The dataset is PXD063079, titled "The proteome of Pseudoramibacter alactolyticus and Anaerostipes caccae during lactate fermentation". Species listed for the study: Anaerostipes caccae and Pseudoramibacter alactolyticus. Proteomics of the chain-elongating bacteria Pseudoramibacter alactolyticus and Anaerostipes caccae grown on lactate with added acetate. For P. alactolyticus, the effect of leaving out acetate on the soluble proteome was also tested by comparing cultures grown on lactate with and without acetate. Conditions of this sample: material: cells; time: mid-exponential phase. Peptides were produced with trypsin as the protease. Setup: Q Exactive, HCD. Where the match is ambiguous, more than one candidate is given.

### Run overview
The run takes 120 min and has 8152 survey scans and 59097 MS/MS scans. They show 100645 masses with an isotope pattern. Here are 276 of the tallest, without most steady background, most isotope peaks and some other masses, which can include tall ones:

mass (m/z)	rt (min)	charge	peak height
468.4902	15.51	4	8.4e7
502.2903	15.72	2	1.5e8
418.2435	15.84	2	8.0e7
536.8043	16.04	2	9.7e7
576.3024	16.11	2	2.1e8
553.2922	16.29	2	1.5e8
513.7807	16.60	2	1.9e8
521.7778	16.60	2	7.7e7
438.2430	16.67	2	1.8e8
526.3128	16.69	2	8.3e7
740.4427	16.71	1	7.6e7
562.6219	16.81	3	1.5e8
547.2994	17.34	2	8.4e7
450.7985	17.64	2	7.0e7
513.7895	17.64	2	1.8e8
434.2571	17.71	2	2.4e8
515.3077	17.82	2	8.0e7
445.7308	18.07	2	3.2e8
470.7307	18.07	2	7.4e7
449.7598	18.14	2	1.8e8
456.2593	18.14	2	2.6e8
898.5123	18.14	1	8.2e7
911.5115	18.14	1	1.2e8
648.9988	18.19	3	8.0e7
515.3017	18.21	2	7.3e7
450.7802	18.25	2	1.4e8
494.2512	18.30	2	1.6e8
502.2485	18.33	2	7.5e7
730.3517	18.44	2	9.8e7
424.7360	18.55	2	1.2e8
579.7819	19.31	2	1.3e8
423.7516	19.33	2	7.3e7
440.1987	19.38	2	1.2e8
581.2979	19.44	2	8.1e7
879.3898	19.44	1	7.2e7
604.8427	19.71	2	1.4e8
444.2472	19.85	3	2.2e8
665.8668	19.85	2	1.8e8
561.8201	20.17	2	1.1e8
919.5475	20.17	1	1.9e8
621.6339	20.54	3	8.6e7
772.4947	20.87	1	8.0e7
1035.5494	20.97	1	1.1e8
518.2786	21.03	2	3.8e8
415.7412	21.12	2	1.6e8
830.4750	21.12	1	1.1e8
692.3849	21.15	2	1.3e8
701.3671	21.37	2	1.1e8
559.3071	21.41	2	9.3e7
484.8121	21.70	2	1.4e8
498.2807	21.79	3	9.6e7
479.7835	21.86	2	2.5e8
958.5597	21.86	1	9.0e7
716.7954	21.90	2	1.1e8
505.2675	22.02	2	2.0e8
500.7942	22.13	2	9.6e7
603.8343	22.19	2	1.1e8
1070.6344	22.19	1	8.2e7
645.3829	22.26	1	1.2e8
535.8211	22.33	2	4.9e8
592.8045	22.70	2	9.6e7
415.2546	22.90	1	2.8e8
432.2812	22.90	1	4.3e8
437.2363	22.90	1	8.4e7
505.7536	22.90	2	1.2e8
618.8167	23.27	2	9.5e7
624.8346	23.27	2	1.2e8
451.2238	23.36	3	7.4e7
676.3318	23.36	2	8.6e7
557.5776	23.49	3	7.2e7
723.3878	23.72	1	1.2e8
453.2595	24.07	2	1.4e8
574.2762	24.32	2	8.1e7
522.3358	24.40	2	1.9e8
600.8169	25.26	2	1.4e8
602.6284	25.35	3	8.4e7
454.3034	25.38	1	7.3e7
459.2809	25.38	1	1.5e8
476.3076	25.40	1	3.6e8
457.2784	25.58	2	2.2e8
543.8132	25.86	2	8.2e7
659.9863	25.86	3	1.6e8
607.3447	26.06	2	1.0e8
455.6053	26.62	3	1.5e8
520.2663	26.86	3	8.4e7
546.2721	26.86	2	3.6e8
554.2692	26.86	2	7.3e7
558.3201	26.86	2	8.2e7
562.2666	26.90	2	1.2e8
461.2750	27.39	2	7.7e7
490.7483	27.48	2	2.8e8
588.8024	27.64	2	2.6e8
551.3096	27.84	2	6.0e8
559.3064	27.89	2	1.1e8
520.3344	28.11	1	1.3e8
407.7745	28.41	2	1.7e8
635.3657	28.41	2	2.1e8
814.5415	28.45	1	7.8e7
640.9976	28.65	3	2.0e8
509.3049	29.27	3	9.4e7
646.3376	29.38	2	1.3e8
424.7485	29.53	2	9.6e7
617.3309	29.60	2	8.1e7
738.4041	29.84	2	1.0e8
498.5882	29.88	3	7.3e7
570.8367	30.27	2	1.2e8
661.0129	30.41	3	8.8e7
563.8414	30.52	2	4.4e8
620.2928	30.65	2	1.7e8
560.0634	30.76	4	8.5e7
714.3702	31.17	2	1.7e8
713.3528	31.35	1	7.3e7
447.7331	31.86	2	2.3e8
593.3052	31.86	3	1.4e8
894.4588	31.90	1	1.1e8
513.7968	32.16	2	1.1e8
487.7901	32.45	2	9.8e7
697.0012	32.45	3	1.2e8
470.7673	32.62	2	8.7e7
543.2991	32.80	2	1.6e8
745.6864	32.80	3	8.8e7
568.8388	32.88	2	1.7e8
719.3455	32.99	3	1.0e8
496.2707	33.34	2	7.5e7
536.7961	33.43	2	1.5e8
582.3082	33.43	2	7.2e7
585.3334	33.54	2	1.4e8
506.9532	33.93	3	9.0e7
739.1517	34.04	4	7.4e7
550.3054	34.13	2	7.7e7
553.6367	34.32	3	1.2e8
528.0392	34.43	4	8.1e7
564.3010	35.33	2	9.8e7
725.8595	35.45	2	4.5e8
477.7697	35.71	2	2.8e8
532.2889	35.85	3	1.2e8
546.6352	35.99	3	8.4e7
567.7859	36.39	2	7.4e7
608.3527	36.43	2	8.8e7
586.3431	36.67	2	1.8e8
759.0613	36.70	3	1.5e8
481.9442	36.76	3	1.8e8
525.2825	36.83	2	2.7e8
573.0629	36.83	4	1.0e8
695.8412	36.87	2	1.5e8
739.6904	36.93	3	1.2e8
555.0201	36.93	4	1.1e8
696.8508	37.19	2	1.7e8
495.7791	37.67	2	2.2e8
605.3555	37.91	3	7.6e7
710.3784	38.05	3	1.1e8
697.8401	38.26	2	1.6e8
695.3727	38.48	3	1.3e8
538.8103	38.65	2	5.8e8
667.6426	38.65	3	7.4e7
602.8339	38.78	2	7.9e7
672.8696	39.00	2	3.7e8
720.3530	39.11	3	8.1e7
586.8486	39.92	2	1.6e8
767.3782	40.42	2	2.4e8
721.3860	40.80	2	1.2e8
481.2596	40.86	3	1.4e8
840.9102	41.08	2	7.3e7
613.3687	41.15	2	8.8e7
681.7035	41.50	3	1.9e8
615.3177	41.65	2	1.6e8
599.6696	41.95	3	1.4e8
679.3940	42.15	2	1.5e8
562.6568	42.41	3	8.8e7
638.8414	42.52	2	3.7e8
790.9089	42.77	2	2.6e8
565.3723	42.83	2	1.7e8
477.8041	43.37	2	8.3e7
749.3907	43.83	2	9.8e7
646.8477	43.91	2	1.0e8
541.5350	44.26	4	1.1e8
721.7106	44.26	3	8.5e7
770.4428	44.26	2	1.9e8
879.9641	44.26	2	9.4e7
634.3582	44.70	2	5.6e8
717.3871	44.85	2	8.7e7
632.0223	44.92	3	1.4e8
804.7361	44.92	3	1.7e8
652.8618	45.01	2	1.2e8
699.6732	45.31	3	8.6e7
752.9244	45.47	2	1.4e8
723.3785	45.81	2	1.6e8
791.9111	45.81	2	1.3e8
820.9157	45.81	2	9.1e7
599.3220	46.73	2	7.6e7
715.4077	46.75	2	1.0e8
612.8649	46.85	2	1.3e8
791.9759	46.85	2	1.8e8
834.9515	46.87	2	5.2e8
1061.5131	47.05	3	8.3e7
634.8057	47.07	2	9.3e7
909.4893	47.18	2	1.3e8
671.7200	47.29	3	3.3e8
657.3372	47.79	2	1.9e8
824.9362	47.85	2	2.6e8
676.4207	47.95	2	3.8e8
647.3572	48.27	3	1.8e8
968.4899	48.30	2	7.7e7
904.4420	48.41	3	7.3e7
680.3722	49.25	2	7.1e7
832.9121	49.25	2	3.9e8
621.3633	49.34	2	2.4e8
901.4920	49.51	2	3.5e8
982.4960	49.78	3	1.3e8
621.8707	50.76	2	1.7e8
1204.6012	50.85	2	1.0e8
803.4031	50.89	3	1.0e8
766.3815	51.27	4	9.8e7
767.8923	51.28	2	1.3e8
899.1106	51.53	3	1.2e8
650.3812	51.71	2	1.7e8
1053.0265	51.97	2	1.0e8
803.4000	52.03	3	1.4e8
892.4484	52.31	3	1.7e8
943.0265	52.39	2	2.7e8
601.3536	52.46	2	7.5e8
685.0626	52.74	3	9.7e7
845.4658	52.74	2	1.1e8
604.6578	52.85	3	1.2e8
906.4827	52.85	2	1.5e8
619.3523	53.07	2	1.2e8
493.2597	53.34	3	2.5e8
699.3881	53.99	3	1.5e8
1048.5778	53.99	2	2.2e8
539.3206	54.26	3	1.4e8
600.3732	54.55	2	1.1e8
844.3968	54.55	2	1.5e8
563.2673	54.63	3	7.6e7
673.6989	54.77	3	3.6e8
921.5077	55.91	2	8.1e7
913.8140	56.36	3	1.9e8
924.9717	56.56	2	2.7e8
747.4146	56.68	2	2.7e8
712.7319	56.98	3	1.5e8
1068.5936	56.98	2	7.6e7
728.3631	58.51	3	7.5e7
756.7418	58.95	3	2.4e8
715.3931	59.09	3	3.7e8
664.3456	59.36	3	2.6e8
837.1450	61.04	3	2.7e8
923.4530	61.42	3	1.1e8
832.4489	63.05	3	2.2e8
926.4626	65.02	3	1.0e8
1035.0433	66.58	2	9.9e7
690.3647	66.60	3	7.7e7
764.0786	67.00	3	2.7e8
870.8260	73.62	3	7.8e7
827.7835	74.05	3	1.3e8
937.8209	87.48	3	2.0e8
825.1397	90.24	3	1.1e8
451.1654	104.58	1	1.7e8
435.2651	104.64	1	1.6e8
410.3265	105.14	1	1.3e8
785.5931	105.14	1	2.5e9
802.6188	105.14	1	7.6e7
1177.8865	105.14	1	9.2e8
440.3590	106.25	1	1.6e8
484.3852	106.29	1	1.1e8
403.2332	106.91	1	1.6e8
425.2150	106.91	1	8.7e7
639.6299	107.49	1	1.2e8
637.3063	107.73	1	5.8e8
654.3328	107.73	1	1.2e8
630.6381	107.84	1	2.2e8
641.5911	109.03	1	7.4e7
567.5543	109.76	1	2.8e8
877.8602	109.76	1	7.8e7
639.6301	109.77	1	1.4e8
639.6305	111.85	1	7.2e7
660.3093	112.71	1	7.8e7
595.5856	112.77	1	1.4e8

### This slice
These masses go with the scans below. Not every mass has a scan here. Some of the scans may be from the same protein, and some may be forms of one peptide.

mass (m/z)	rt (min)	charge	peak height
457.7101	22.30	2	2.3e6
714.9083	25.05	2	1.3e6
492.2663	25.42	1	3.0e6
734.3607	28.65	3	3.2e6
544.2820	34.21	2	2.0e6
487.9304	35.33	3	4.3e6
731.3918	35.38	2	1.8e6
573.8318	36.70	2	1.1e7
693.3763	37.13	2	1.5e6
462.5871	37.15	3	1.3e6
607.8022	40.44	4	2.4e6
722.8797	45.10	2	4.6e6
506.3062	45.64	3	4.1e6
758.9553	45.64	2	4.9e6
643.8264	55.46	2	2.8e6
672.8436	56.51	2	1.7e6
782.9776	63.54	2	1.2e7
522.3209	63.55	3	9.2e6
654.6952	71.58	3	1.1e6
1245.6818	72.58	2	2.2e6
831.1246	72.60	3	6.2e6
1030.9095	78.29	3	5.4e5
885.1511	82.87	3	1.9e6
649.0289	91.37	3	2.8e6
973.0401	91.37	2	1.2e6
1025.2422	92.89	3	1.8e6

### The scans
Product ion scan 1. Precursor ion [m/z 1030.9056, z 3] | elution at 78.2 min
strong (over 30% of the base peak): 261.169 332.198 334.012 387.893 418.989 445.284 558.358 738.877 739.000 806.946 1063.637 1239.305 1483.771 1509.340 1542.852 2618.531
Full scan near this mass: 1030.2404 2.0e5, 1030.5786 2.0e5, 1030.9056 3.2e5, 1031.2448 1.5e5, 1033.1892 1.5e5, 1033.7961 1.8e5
Leading candidate: ALFIINPSSGKQNIEATLQEIM[Oxidation]STLILK as its M+2 isotope (prob. 0.50)
Ions assigned: y27++ = 1509.340 | b3 = 332.198 | b4 = 445.284 | b15++ = 806.946

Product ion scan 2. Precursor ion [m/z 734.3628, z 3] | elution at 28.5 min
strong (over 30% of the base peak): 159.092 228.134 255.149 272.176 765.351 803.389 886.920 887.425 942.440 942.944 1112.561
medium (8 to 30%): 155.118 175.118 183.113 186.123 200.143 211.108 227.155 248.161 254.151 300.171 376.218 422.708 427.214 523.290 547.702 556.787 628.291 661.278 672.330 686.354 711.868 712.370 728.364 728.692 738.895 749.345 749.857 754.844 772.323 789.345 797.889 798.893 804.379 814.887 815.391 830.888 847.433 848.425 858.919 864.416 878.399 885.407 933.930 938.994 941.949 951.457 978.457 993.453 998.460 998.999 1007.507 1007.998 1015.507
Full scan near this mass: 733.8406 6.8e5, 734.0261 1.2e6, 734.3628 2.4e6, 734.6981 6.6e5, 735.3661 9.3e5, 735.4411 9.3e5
Leading candidate: WLQGSHQNHPSIEYFQTK as its M+1 isotope (prob. 0.98)
Ions assigned: y2 = 248.161 | y3 = 376.218 | y4 = 523.290 | y5 = 686.354 | y6 = 815.391 | y8 = 1015.507 | y9 = 1112.561 | y9++ = 556.787 | y13++ = 814.887 | y15++ = 886.920 | y17++ = 1007.507 | b2 = 300.171 | b8 = 951.457 | y15-NH3++ = 878.399 | y16-H2O++ = 941.949 | y16-NH3++ = 942.440 | b11-NH3++ = 628.291 | b13-NH3++ = 749.345 | b14-NH3++ = 830.888 | a2 = 272.176 | W immonium = 159.092 | y15++ M+1 = 887.425 | y16-NH3++ M+1 = 942.944

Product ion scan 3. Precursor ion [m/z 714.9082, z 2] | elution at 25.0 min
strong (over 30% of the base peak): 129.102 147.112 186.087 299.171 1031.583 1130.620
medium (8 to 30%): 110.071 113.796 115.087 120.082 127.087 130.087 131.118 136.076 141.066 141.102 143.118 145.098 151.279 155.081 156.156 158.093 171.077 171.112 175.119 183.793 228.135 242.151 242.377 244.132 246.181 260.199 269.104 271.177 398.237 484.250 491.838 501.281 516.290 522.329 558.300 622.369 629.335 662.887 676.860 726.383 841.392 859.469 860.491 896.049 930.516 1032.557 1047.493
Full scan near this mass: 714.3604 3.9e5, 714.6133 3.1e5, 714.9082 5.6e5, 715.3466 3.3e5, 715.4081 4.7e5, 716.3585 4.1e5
Leading candidate: NALVTAGIKDAEVK (prob. 0.90)
Ions assigned: y1 = 147.112 | y2 = 246.181 | y9 = 930.516 | y10 = 1031.583 | y10++ = 516.290 | y11 = 1130.620 | y12++ = 622.369 | b2 = 186.087 | b3 = 299.171 | b4 = 398.237 | y1-H2O = 129.102 | y1-NH3 = 130.087 | a2 = 158.093 | a3 = 271.177 | int. AGI = 242.151

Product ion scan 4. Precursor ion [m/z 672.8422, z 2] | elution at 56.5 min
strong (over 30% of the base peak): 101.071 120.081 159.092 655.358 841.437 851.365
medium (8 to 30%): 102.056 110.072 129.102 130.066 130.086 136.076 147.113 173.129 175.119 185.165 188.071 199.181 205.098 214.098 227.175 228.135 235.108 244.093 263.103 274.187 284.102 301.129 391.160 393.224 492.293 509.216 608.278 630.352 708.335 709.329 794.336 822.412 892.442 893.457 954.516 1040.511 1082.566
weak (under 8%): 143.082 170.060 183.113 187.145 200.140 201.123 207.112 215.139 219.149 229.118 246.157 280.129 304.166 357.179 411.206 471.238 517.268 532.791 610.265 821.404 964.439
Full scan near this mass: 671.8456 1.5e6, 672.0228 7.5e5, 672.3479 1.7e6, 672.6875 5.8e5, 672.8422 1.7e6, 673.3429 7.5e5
Leading candidate: FDQLWYVFAR (prob. 0.99)
Ions assigned: y1 = 175.119 | y2 = 246.157 | y3 = 393.224 | y4 = 492.293 | y5 = 655.358 | y6 = 841.437 | y7 = 954.516 | y8 = 1082.566 | b2 = 263.103 | b3 = 391.160 | a2 = 235.108 | int. DQ = 244.093 | int. DQL = 357.179 | Q immonium = 101.071 | F immonium = 120.081 | Y immonium = 136.076 | W immonium = 159.092

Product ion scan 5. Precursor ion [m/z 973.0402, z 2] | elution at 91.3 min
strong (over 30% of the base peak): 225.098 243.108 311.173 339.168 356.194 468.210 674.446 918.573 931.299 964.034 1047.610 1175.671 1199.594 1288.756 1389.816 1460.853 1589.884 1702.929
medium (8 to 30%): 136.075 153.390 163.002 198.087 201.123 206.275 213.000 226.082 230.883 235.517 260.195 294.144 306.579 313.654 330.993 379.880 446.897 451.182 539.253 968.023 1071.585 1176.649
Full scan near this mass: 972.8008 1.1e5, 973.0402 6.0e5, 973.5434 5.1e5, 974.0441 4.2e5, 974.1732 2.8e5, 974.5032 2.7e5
Leading candidate: QNIEATLQEIMSTLILK (prob. 0.99)
Ions assigned: y2 = 260.195 | y6 = 674.446 | y8 = 918.573 | y9 = 1047.610 | y10 = 1175.671 | y11 = 1288.756 | y12 = 1389.816 | y13 = 1460.853 | y14 = 1589.884 | b2 = 243.108 | b3 = 356.194 | b2-H2O = 225.098 | b2-NH3 = 226.082 | b3-NH3 = 339.168 | b4-NH3 = 468.210 | b5-NH3 = 539.253 | precursor-H2O++ = 964.034

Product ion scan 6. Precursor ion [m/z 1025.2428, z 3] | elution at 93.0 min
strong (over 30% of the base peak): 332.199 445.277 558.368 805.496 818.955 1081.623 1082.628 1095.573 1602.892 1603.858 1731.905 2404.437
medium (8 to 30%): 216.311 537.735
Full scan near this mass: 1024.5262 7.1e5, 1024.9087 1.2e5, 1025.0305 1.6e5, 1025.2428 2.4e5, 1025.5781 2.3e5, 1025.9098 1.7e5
Leading candidate: ALFIINPSSGKQNIEATLQEIMSTLILK as its M+1 isotope (prob. 0.55)
Ions assigned: y7 = 805.496 | b3 = 332.199 | b4 = 445.277 | b5 = 558.368

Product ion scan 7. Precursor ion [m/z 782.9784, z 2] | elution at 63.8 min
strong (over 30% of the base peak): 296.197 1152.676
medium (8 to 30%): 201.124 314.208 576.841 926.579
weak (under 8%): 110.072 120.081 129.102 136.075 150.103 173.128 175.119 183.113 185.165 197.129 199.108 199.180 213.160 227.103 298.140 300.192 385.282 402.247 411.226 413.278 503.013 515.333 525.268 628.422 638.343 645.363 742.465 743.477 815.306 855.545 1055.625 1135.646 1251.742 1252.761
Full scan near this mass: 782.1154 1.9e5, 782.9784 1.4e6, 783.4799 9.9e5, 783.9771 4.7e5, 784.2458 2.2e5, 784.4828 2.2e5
Leading candidate: ISIVPEALNILVQR (prob. 0.99)
Ions assigned: y1 = 175.119 | y3 = 402.247 | y4 = 515.333 | y5 = 628.422 | y6 = 742.465 | y7 = 855.545 | y8 = 926.579 | y9 = 1055.625 | y10 = 1152.676 | y10++ = 576.841 | y11 = 1251.742 | b2 = 201.124 | b3 = 314.208 | b4 = 413.278 | y10-NH3 = 1135.646 | b2-H2O = 183.113 | b3-H2O = 296.197 | a2 = 173.128 | a4 = 385.282 | int. IV-CO = 185.165 | int. VP = 197.129 | int. PE-CO = 199.108 | int. IV = 213.160 | int. PE = 227.103 | int. PEA = 298.140 | int. SIV = 300.192 | int. PEAL = 411.226 | int. PEALN = 525.268

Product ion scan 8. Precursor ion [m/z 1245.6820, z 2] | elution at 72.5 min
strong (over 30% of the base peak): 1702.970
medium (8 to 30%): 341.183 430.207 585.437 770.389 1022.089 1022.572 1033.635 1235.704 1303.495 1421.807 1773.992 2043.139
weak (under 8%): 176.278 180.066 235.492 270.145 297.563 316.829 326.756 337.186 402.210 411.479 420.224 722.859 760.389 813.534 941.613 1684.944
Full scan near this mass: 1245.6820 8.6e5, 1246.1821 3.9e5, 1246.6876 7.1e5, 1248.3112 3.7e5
Leading candidate: SVGGFPTAAPLASVSDGYLDVLILK (prob. 0.90)
Ions assigned: y5 = 585.437 | y7 = 813.534 | y9 = 1033.635 | y11 = 1235.704 | y13 = 1421.807 | y16 = 1702.970 | y17 = 1773.992 | y20 = 2043.139 | y20++ = 1022.089 | y16-H2O = 1684.944 | b5-H2O = 430.207 | b9-H2O = 770.389 | int. PTA = 270.145 | int. PTAA = 341.183

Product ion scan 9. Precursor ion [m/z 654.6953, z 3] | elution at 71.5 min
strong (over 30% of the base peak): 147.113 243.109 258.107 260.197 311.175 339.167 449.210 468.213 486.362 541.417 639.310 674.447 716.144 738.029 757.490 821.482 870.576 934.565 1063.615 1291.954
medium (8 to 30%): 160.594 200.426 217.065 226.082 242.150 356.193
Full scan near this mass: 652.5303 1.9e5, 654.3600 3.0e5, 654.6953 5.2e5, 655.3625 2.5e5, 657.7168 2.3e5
Leading candidate: QNIEATLQEIM[Oxidation]STLILK as its M+1 isotope (prob. 0.99)
Ions assigned: y1 = 147.113 | y2 = 260.197 | y4 = 486.362 | y6 = 674.447 | y7 = 821.482 | y8 = 934.565 | y9 = 1063.615 | b2 = 243.109 | b3 = 356.193 | b2-NH3 = 226.082 | b3-NH3 = 339.167 | b4-NH3 = 468.213 | b6-H2O = 639.310 | int. LQ = 242.150 | int. QE = 258.107 | int. IM[Oxidation]ST = 449.210

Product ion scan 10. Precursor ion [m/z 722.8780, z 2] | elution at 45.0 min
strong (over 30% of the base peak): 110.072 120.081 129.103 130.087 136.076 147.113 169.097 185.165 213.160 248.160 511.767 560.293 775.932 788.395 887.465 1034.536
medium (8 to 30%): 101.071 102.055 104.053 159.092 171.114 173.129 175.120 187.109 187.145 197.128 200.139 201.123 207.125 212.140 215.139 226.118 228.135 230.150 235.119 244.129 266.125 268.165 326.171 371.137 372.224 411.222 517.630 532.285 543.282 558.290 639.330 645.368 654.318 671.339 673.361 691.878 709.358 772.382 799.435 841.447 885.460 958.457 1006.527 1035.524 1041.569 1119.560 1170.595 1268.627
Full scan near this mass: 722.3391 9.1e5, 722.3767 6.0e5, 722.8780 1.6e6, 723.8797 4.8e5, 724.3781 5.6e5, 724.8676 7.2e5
Leading candidate: [Gln->pyro-Glu]-QITPHIDVFYTK (prob. 0.99)
Ions assigned: y1 = 147.113 | y2 = 248.160 | y3 = 411.222 | y4 = 558.290 | y6 = 772.382 | y7 = 885.460 | y8++ = 511.767 | b3 = 326.171 | b5 = 560.293 | b6 = 673.361 | b7 = 788.395 | b8 = 887.465 | b9 = 1034.536 | y1-H2O = 129.103 | y1-NH3 = 130.087 | y2-H2O = 230.150 | a2 = 197.128 | a5 = 532.285 | a6 = 645.368 | a9 = 1006.527 | int. IT-CO = 187.145 | int. PH-CO = 207.125 | int. IT = 215.139 | int. PH = 235.119 | Q immonium = 101.071 | H immonium = 110.072 | F immonium = 120.081 | Y immonium = 136.076

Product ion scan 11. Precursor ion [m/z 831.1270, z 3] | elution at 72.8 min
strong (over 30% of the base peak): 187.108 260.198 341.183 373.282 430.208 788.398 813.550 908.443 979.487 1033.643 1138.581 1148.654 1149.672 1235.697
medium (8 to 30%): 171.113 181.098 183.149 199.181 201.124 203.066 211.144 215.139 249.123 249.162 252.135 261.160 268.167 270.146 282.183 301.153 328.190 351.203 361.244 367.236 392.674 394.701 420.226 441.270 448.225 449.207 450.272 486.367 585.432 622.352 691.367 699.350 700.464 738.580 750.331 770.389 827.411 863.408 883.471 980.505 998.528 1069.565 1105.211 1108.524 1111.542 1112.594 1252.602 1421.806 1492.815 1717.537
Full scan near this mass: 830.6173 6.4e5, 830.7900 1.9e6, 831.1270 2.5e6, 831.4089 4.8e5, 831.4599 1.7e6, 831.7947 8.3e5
Leading candidate: SVGGFPTAAPLASVSDGYLDVLILK as its M+1 isotope (prob. 0.99)
Ions assigned: y2 = 260.198 | y3 = 373.282 | y4 = 486.367 | y5 = 585.432 | y6 = 700.464 | y7 = 813.550 | y9 = 1033.643 | y10 = 1148.654 | y11 = 1235.697 | y13 = 1421.806 | y14 = 1492.815 | b2 = 187.108 | b4 = 301.153 | b5 = 448.225 | b9 = 788.398 | b11 = 998.528 | b12 = 1069.565 | b5-H2O = 430.208 | b8-H2O = 699.350 | b9-H2O = 770.389 | b11-H2O = 980.505 | b13-H2O = 1138.581 | a5 = 420.226 | int. PL-CO = 183.149 | int. SD = 203.066 | int. PL = 211.144 | int. PTA-H2O = 252.135 | int. PTA = 270.146 | int. APL = 282.183 | int. LDV = 328.190 | int. PTAA = 341.183 | int. LDVL = 441.270 | int. DGYL = 449.207

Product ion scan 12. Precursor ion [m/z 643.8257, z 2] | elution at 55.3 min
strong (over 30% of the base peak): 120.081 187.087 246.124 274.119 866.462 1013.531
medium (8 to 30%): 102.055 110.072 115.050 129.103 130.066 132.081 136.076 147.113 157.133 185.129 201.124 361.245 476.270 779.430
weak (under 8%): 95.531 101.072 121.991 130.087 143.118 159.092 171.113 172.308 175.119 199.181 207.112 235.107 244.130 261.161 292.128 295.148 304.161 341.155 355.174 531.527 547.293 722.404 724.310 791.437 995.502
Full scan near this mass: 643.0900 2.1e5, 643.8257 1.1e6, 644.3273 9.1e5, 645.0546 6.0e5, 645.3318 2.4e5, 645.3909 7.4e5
Leading candidate: SWFSGFVDTIK (prob. 0.99)
Ions assigned: y1 = 147.113 | y3 = 361.245 | y4 = 476.270 | y6 = 722.404 | y7 = 779.430 | y8 = 866.462 | y9 = 1013.531 | b2 = 274.119 | y1-H2O = 129.103 | y1-NH3 = 130.087 | a2 = 246.124 | int. FS-CO = 207.112 | int. FS = 235.107 | int. FSG = 292.128 | F immonium = 120.081 | W immonium = 159.092

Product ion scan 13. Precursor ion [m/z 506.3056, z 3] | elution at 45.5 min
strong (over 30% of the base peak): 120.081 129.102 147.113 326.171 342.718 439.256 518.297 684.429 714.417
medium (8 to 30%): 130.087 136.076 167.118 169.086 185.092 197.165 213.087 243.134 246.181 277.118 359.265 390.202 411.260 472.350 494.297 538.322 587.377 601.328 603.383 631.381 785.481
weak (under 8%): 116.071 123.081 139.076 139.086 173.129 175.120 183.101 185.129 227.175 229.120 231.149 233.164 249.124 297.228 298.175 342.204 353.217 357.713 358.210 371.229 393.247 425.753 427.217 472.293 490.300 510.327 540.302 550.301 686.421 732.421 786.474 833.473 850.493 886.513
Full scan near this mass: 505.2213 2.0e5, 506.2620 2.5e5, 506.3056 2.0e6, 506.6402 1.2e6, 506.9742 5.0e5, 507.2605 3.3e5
Leading candidate: KIEFLTTPDLIVK (prob. 0.99)
Ions assigned: y1 = 147.113 | y2 = 246.181 | y3 = 359.265 | y4 = 472.350 | y5 = 587.377 | y6 = 684.429 | y6++ = 342.718 | y7 = 785.481 | b3 = 371.229 | b4 = 518.297 | b5 = 631.381 | b7 = 833.473 | y1-H2O = 129.102 | y1-NH3 = 130.087 | b3-H2O = 353.217 | b6-H2O = 714.417 | b6-H2O++ = 357.713 | a4 = 490.300 | a5 = 603.383 | int. PD-CO = 185.092 | int. PD = 213.087 | int. LI = 227.175 | int. DL = 229.120 | int. IE = 243.134 | int. EF-CO = 249.124 | int. EF = 277.118 | int. PDL = 326.171 | int. DLI = 342.204 | int. IEF = 390.202 | int. TPDL = 427.217 | int. PDLI = 439.256 | int. PDLIV = 538.322 | F immonium = 120.081

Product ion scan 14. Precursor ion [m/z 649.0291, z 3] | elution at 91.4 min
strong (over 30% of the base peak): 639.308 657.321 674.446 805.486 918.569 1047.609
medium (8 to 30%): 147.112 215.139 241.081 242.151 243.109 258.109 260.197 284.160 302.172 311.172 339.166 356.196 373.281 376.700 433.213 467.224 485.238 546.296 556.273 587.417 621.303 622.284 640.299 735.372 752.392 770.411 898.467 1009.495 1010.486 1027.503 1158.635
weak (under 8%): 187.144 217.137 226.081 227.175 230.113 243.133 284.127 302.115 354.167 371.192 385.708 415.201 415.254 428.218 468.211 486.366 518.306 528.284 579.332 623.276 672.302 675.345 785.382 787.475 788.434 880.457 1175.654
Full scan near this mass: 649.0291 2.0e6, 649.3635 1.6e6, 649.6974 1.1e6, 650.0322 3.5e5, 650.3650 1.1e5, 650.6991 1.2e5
Same neutral mass as scan 5, at another charge and at about the same time. Shared peaks include scan 5's b2, b3, y2, y6, y8, y9 and y10.
Leading candidate: QNIEATLQEIMSTLILK (prob. 0.99)
Ions assigned: y1 = 147.112 | y2 = 260.197 | y3 = 373.281 | y3++ = 187.144 | y4 = 486.366 | y5 = 587.417 | y6 = 674.446 | y7 = 805.486 | y8 = 918.569 | y9 = 1047.609 | y10 = 1175.654 | b2 = 243.109 | b3 = 356.196 | b4 = 485.238 | b5 = 556.273 | b6 = 657.321 | b7 = 770.411 | b8 = 898.467 | b9 = 1027.503 | y7-H2O = 787.475 | y10-NH3 = 1158.635 | y10-H2O++ = 579.332 | b2-NH3 = 226.081 | b3-NH3 = 339.166 | b4-H2O = 467.224 | b4-NH3 = 468.211 | b6-H2O = 639.308 | b6-NH3 = 640.299 | b7-H2O = 752.392 | b8-H2O = 880.457 | b9-H2O = 1009.495 | b9-NH3 = 1010.486 | int. TL = 215.139 | int. LI = 227.175 | int. QE-CO = 230.113 | int. LQ = 242.151 | int. IE = 243.133 | int. QE = 258.109 | int. STL-H2O = 284.160 | int. STL = 302.172 | int. LQE = 371.192 | int. STLI = 415.254 | int. NIEA = 428.218 | int. IMST = 433.213

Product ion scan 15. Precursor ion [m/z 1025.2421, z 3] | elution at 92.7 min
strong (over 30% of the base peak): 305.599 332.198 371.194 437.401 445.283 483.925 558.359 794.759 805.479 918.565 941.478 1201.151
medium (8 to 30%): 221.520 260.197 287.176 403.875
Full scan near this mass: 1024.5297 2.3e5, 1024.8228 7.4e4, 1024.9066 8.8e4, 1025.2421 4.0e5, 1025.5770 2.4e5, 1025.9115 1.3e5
Leading candidate: ALFIINPSSGKQNIEATLQEIMSTLILK as its M+1 isotope (prob. 0.90)
Ions assigned: y2 = 260.197 | y7 = 805.479 | y8 = 918.565 | y22++ = 1201.151 | b3 = 332.198 | b4 = 445.283 | b5 = 558.359 | int. LQE = 371.194

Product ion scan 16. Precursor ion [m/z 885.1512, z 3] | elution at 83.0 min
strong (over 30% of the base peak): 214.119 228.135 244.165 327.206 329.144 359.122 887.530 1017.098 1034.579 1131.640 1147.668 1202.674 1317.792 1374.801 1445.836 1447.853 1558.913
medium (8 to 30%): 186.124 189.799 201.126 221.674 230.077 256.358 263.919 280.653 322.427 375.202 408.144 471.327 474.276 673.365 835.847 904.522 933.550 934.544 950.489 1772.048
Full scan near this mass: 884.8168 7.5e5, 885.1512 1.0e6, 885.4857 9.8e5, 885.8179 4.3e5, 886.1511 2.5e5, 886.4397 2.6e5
Leading candidate: VNDEYFINVLAGGLLTDIAYKVPK as its M+1 isotope (prob. 0.95)
Ions assigned: y2 = 244.165 | y4 = 471.327 | y8 = 933.550 | y9 = 1034.579 | y10 = 1147.668 | y12 = 1317.792 | y13 = 1374.801 | y14 = 1445.836 | y15 = 1558.913 | y17 = 1772.048 | b2 = 214.119 | b3 = 329.144 | y18-NH3++ = 934.544 | a2 = 186.124 | int. IN = 228.135 | int. ND = 230.077 | int. NDE = 359.122 | int. FIN = 375.202

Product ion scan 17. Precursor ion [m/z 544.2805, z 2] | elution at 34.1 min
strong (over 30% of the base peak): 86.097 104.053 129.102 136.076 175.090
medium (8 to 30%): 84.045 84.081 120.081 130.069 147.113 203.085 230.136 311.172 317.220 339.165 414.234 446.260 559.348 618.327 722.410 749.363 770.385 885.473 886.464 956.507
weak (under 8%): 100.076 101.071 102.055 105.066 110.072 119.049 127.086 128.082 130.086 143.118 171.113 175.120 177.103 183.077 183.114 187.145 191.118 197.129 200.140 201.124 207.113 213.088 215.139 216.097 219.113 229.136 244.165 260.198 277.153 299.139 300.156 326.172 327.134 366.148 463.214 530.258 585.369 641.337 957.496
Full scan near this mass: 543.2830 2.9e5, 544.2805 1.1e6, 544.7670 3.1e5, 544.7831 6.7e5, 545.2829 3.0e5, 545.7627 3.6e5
Leading candidate: MAYYLEGIK (prob. 0.99)
Ions assigned: y1 = 147.113 | y2 = 260.198 | y3 = 317.220 | y4 = 446.260 | y5 = 559.348 | y6 = 722.410 | y7 = 885.473 | y8 = 956.507 | b2 = 203.085 | b3 = 366.148 | y1-H2O = 129.102 | y1-NH3 = 130.086 | a2 = 175.090 | int. GI-CO = 143.118 | int. GI = 171.113 | int. YL = 277.153 | int. YY-CO = 299.139 | int. LEG = 300.156 | int. YY = 327.134 | E-H2O immonium = 84.045 | K-NH3 immonium = 84.081 | L/I immonium = 86.097 | E immonium = 102.055 | M immonium = 104.053 | Y immonium = 136.076

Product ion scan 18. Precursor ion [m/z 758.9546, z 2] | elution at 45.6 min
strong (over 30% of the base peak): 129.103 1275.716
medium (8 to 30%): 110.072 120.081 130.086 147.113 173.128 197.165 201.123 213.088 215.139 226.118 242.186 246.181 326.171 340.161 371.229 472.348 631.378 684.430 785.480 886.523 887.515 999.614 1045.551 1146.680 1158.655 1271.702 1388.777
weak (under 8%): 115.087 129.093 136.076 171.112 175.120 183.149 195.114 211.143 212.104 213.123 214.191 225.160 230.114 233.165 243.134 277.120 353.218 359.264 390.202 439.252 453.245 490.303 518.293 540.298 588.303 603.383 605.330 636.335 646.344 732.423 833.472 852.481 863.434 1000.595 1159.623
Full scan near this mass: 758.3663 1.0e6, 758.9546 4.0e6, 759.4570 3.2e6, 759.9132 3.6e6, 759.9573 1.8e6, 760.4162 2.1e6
The same neutral mass as scan 13, at another charge and at about the same time. Shared peaks include scan 13's b5, b7, y1, y2, y3, y4, y6 and y7.
Leading candidate: KIEFLTTPDLIVK (prob. 0.99)
Ions assigned: y1 = 147.113 | y2 = 246.181 | y3 = 359.264 | y4 = 472.348 | y6 = 684.430 | y7 = 785.480 | y8 = 886.523 | y9 = 999.614 | y10 = 1146.680 | y11 = 1275.716 | y12 = 1388.777 | b2 = 242.186 | b3 = 371.229 | b4 = 518.293 | b5 = 631.378 | b6 = 732.423 | b7 = 833.472 | b9 = 1045.551 | b10 = 1158.655 | b11 = 1271.702 | y1-H2O = 129.103 | y1-NH3 = 130.086 | b2-NH3 = 225.160 | b3-H2O = 353.218 | a2 = 214.191 | a4 = 490.303 | a5 = 603.383 | int. PD = 213.088 | int. LT = 215.139 | int. IE = 243.134 | int. EF = 277.120 | int. PDL = 326.171 | int. IEF = 390.202 | int. PDLI = 439.252 | F immonium = 120.081

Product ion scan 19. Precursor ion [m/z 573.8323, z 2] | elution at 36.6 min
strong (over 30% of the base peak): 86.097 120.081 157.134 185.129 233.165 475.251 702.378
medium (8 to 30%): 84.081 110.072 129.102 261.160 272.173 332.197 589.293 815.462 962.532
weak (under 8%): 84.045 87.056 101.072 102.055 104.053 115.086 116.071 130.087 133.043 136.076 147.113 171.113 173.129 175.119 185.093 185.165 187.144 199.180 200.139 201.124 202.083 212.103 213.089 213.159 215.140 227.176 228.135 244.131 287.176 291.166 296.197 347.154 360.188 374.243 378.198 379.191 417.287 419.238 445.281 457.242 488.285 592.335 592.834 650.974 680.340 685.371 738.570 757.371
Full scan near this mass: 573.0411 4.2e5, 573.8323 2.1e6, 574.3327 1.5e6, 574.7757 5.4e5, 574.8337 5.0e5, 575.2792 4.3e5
Leading candidate: ALFIINPSSGK (prob. 0.99)
Ions assigned: y1 = 147.113 | y3 = 291.166 | y4 = 378.198 | y5 = 475.251 | y6 = 589.293 | y7 = 702.378 | y8 = 815.462 | y9 = 962.532 | b2 = 185.129 | b3 = 332.197 | b4 = 445.281 | y1-H2O = 129.102 | y1-NH3 = 130.087 | y4-H2O = 360.188 | y5-H2O = 457.242 | a2 = 157.134 | a4 = 417.287 | int. PS = 185.093 | int. II-CO = 199.180 | int. IN-CO = 200.139 | int. NP = 212.103 | int. II = 227.176 | int. IN = 228.135 | int. LF-CO = 233.165 | int. LF = 261.160 | int. LFI = 374.243 | int. FIIN = 488.285 | K-NH3 immonium = 84.081 | L/I immonium = 86.097 | N immonium = 87.056 | F immonium = 120.081

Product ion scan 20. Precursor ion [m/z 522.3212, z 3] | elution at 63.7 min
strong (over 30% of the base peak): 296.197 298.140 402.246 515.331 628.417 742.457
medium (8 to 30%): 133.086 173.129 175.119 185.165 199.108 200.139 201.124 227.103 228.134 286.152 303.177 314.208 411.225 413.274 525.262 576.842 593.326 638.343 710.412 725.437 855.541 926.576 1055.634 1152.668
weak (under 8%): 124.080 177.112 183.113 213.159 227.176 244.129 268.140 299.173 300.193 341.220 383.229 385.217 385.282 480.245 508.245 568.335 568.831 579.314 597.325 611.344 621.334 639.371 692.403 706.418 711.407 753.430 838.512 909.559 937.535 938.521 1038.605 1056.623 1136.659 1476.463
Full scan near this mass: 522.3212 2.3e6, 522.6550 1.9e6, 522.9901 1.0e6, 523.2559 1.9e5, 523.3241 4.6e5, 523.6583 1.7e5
The same neutral mass as scan 7, at another charge and at about the same time. Shared peaks include that scan's y3, y4, y5, y6, y7, y8, y10 and y10++.
Leading candidate: ISIVPEALNILVQR (prob. 0.99)
Ions assigned: y1 = 175.119 | y2 = 303.177 | y3 = 402.246 | y4 = 515.331 | y5 = 628.417 | y6 = 742.457 | y7 = 855.541 | y8 = 926.576 | y10 = 1152.668 | y10++ = 576.842 | b2 = 201.124 | b3 = 314.208 | b4 = 413.274 | b6 = 639.371 | b7 = 710.412 | b9 = 937.535 | y2-NH3 = 286.152 | y3-NH3 = 385.217 | y6-NH3 = 725.437 | y7-NH3 = 838.512 | y8-NH3 = 909.559 | y9-NH3 = 1038.605 | b2-H2O = 183.113 | b3-H2O = 296.197 | b7-H2O = 692.403 | a2 = 173.129 | a4 = 385.282 | int. IV-CO = 185.165 | int. PE-CO = 199.108 | int. LN-CO = 200.139 | int. IV = 213.159 | int. PE = 227.103 | int. IL = 227.176 | int. LN = 228.134 | int. PEA = 298.140 | int. ALN = 299.173 | int. SIV = 300.193 | int. LNI = 341.220 | int. PEAL = 411.225

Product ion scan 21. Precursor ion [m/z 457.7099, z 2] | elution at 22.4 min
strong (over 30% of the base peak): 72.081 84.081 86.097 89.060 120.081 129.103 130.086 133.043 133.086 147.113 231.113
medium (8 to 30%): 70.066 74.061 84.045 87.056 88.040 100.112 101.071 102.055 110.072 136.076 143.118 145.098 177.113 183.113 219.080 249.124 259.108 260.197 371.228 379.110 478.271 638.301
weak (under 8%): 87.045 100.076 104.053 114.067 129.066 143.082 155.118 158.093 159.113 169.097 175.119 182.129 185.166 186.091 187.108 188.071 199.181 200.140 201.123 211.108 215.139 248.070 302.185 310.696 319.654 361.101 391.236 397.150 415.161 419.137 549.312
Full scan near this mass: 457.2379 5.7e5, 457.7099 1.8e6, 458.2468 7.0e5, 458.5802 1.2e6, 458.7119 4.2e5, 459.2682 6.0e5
Leading candidate: EFC[Carbamidomethyl]SMIK (prob. 0.99)
Ions assigned: y1 = 147.113 | y2 = 260.197 | y3 = 391.236 | y4 = 478.271 | y5 = 638.301 | y5++ = 319.654 | y1-H2O = 129.103 | y1-NH3 = 130.086 | b2-H2O = 259.108 | b3-H2O = 419.137 | a1 = 102.055 | a2 = 249.124 | int. C[Carbamidomethyl]SM-H2O = 361.101 | int. C[Carbamidomethyl]SM = 379.110 | E-H2O immonium = 84.045 | K-NH3 immonium = 84.081 | L/I immonium = 86.097 | M immonium = 104.053 | F immonium = 120.081 | C(cam) immonium = 133.043

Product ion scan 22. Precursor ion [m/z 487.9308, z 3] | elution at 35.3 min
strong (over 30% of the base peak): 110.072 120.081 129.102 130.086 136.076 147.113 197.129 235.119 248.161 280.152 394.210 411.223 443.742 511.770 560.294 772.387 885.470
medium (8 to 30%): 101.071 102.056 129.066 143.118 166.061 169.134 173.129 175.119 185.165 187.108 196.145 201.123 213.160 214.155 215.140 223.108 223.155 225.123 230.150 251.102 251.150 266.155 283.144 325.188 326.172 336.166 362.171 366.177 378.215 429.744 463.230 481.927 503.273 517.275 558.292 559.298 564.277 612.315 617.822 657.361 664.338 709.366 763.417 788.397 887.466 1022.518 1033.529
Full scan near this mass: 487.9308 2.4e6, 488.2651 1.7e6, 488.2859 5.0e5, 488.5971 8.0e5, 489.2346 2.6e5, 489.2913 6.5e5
Compared with scan 10, this peptide measures about 17.03 Da heavier. Recurring here: scan 10's y1, y2, y3, y4, y6, y7 and y8++.
Leading candidate: QITPHIDVFYTK (prob. 0.99)
Ions assigned: y1 = 147.113 | y2 = 248.161 | y3 = 411.223 | y4 = 558.292 | y5 = 657.361 | y6 = 772.387 | y7 = 885.470 | y8++ = 511.770 | y9++ = 560.294 | y1-H2O = 129.102 | y1-NH3 = 130.086 | y2-H2O = 230.150 | b2-NH3 = 225.123 | b3-H2O = 325.188 | b3-NH3 = 326.172 | b5-H2O = 559.298 | b5-H2O++ = 280.152 | b7-NH3 = 788.397 | b7-H2O++ = 394.210 | b8-NH3 = 887.466 | b8-H2O++ = 443.742 | b9-H2O++ = 517.275 | a1 = 101.071 | a2 = 214.155 | precursor-H2O+++ = 481.927 | int. IT-H2O = 197.129 | int. IT = 215.140 | int. HI-CO = 223.155 | int. PH = 235.119 | int. HI = 251.150 | int. TPH = 336.166 | int. DVF = 362.171 | int. HID = 366.177 | int. PHID = 463.230 | int. PHIDVF = 709.366 | H immonium = 110.072 | F immonium = 120.081 | Y immonium = 136.076

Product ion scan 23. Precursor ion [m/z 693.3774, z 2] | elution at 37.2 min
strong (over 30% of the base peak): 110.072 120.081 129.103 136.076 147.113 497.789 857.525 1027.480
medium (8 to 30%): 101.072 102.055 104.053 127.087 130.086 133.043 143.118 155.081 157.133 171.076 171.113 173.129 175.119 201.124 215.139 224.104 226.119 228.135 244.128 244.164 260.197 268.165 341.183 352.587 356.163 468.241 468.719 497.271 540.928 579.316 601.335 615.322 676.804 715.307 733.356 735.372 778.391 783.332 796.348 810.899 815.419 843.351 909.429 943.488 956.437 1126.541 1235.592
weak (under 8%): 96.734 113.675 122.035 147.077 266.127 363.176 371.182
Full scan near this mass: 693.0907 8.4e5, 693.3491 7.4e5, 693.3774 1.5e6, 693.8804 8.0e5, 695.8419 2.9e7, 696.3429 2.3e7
Leading candidate: DLYHGEGALAVLK (prob. 0.99)
Ions assigned: y1 = 147.113 | y2 = 260.197 | y9 = 857.525 | y10++ = 497.789 | y11++ = 579.316 | b6 = 715.307 | b8 = 843.351 | b9 = 956.437 | b10 = 1027.480 | b11 = 1126.541 | y1-H2O = 129.103 | y1-NH3 = 130.086 | a2 = 201.124 | int. AV-CO = 143.118 | int. AV = 171.113 | E immonium = 102.055 | H immonium = 110.072 | Y immonium = 136.076

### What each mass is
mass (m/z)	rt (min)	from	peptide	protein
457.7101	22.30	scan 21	EFC[Carbamidomethyl]SMIK	Lipid kinase, YegS/Rv2252/BmrU family (B0MIJ0)
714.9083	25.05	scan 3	NALVTAGIKDAEVK	DUF1002 domain-containing protein (B0MHU0)
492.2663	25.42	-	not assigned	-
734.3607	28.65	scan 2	WLQGSHQNHPSIEYFQTK as its M+1 isotope	Lipid kinase, YegS/Rv2252/BmrU family (B0MIJ0)
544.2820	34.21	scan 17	MAYYLEGIK	Lipid kinase, YegS/Rv2252/BmrU family (B0MIJ0)
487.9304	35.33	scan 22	QITPHIDVFYTK	Lipid kinase, YegS/Rv2252/BmrU family (B0MIJ0)
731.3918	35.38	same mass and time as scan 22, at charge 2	QITPHIDVFYTK	Lipid kinase, YegS/Rv2252/BmrU family (B0MIJ0)
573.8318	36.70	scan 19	ALFIINPSSGK	Lipid kinase, YegS/Rv2252/BmrU family (B0MIJ0)
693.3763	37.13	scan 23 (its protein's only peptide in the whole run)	DLYHGEGALAVLK	Alcohol dehydrogenase, iron-dependent (E6MJ68) (rests on one peptide)
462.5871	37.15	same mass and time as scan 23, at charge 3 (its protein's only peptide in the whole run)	DLYHGEGALAVLK	Alcohol dehydrogenase, iron-dependent (E6MJ68) (rests on one peptide)
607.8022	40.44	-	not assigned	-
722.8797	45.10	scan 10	[Gln->pyro-Glu]-QITPHIDVFYTK	Lipid kinase, YegS/Rv2252/BmrU family (B0MIJ0)
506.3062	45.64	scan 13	KIEFLTTPDLIVK	Lipid kinase, YegS/Rv2252/BmrU family (B0MIJ0)
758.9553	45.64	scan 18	KIEFLTTPDLIVK	Lipid kinase, YegS/Rv2252/BmrU family (B0MIJ0)
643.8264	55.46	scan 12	SWFSGFVDTIK	DUF1002 domain-containing protein (B0MHU0)
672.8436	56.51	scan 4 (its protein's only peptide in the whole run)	FDQLWYVFAR	coaE (rests on one peptide)
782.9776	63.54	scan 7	ISIVPEALNILVQR	Lipid kinase, YegS/Rv2252/BmrU family (B0MIJ0)
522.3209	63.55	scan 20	ISIVPEALNILVQR	Lipid kinase, YegS/Rv2252/BmrU family (B0MIJ0)
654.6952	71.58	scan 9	QNIEATLQEIM[Oxidation]STLILK as its M+1 isotope	Lipid kinase, YegS/Rv2252/BmrU family (B0MIJ0)
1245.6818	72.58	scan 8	SVGGFPTAAPLASVSDGYLDVLILK	Lipid kinase, YegS/Rv2252/BmrU family (B0MIJ0)
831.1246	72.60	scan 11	SVGGFPTAAPLASVSDGYLDVLILK as its M+1 isotope	Lipid kinase, YegS/Rv2252/BmrU family (B0MIJ0)
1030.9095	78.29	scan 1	ALFIINPSSGKQNIEATLQEIM[Oxidation]STLILK as its M+2 isotope (uncertain)	Lipid kinase, YegS/Rv2252/BmrU family (B0MIJ0), if the peptide is right
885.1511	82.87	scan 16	VNDEYFINVLAGGLLTDIAYKVPK as its M+1 isotope	Lipid kinase, YegS/Rv2252/BmrU family (B0MIJ0)
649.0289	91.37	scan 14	QNIEATLQEIMSTLILK	Lipid kinase, YegS/Rv2252/BmrU family (B0MIJ0)
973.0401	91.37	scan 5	QNIEATLQEIMSTLILK	Lipid kinase, YegS/Rv2252/BmrU family (B0MIJ0)
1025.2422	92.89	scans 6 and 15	ALFIINPSSGKQNIEATLQEIMSTLILK as its M+1 isotope	Lipid kinase, YegS/Rv2252/BmrU family (B0MIJ0)

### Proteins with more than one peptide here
- Scans 2, 5, 7, 8, 9, 10, 11, 13, 14, 15, 16, 17, 18, 19, 20, 21 and 22: 11 peptides of Lipid kinase, YegS/Rv2252/BmrU family (ANACAC_03444, B0MIJ0, Anaerostipes caccae). These scans cover residues 11-50, 118-124, 136-159, 168-176, 211-266 and 296-309 of its 313 residues. Scans 1 and 6 may belong here too.
- Scans 3 and 12: 2 peptides of DUF1002 domain-containing protein (ANACAC_03052, B0MHU0, Anaerostipes caccae). These scans cover residues 125-138 and 277-287 of its 291 residues.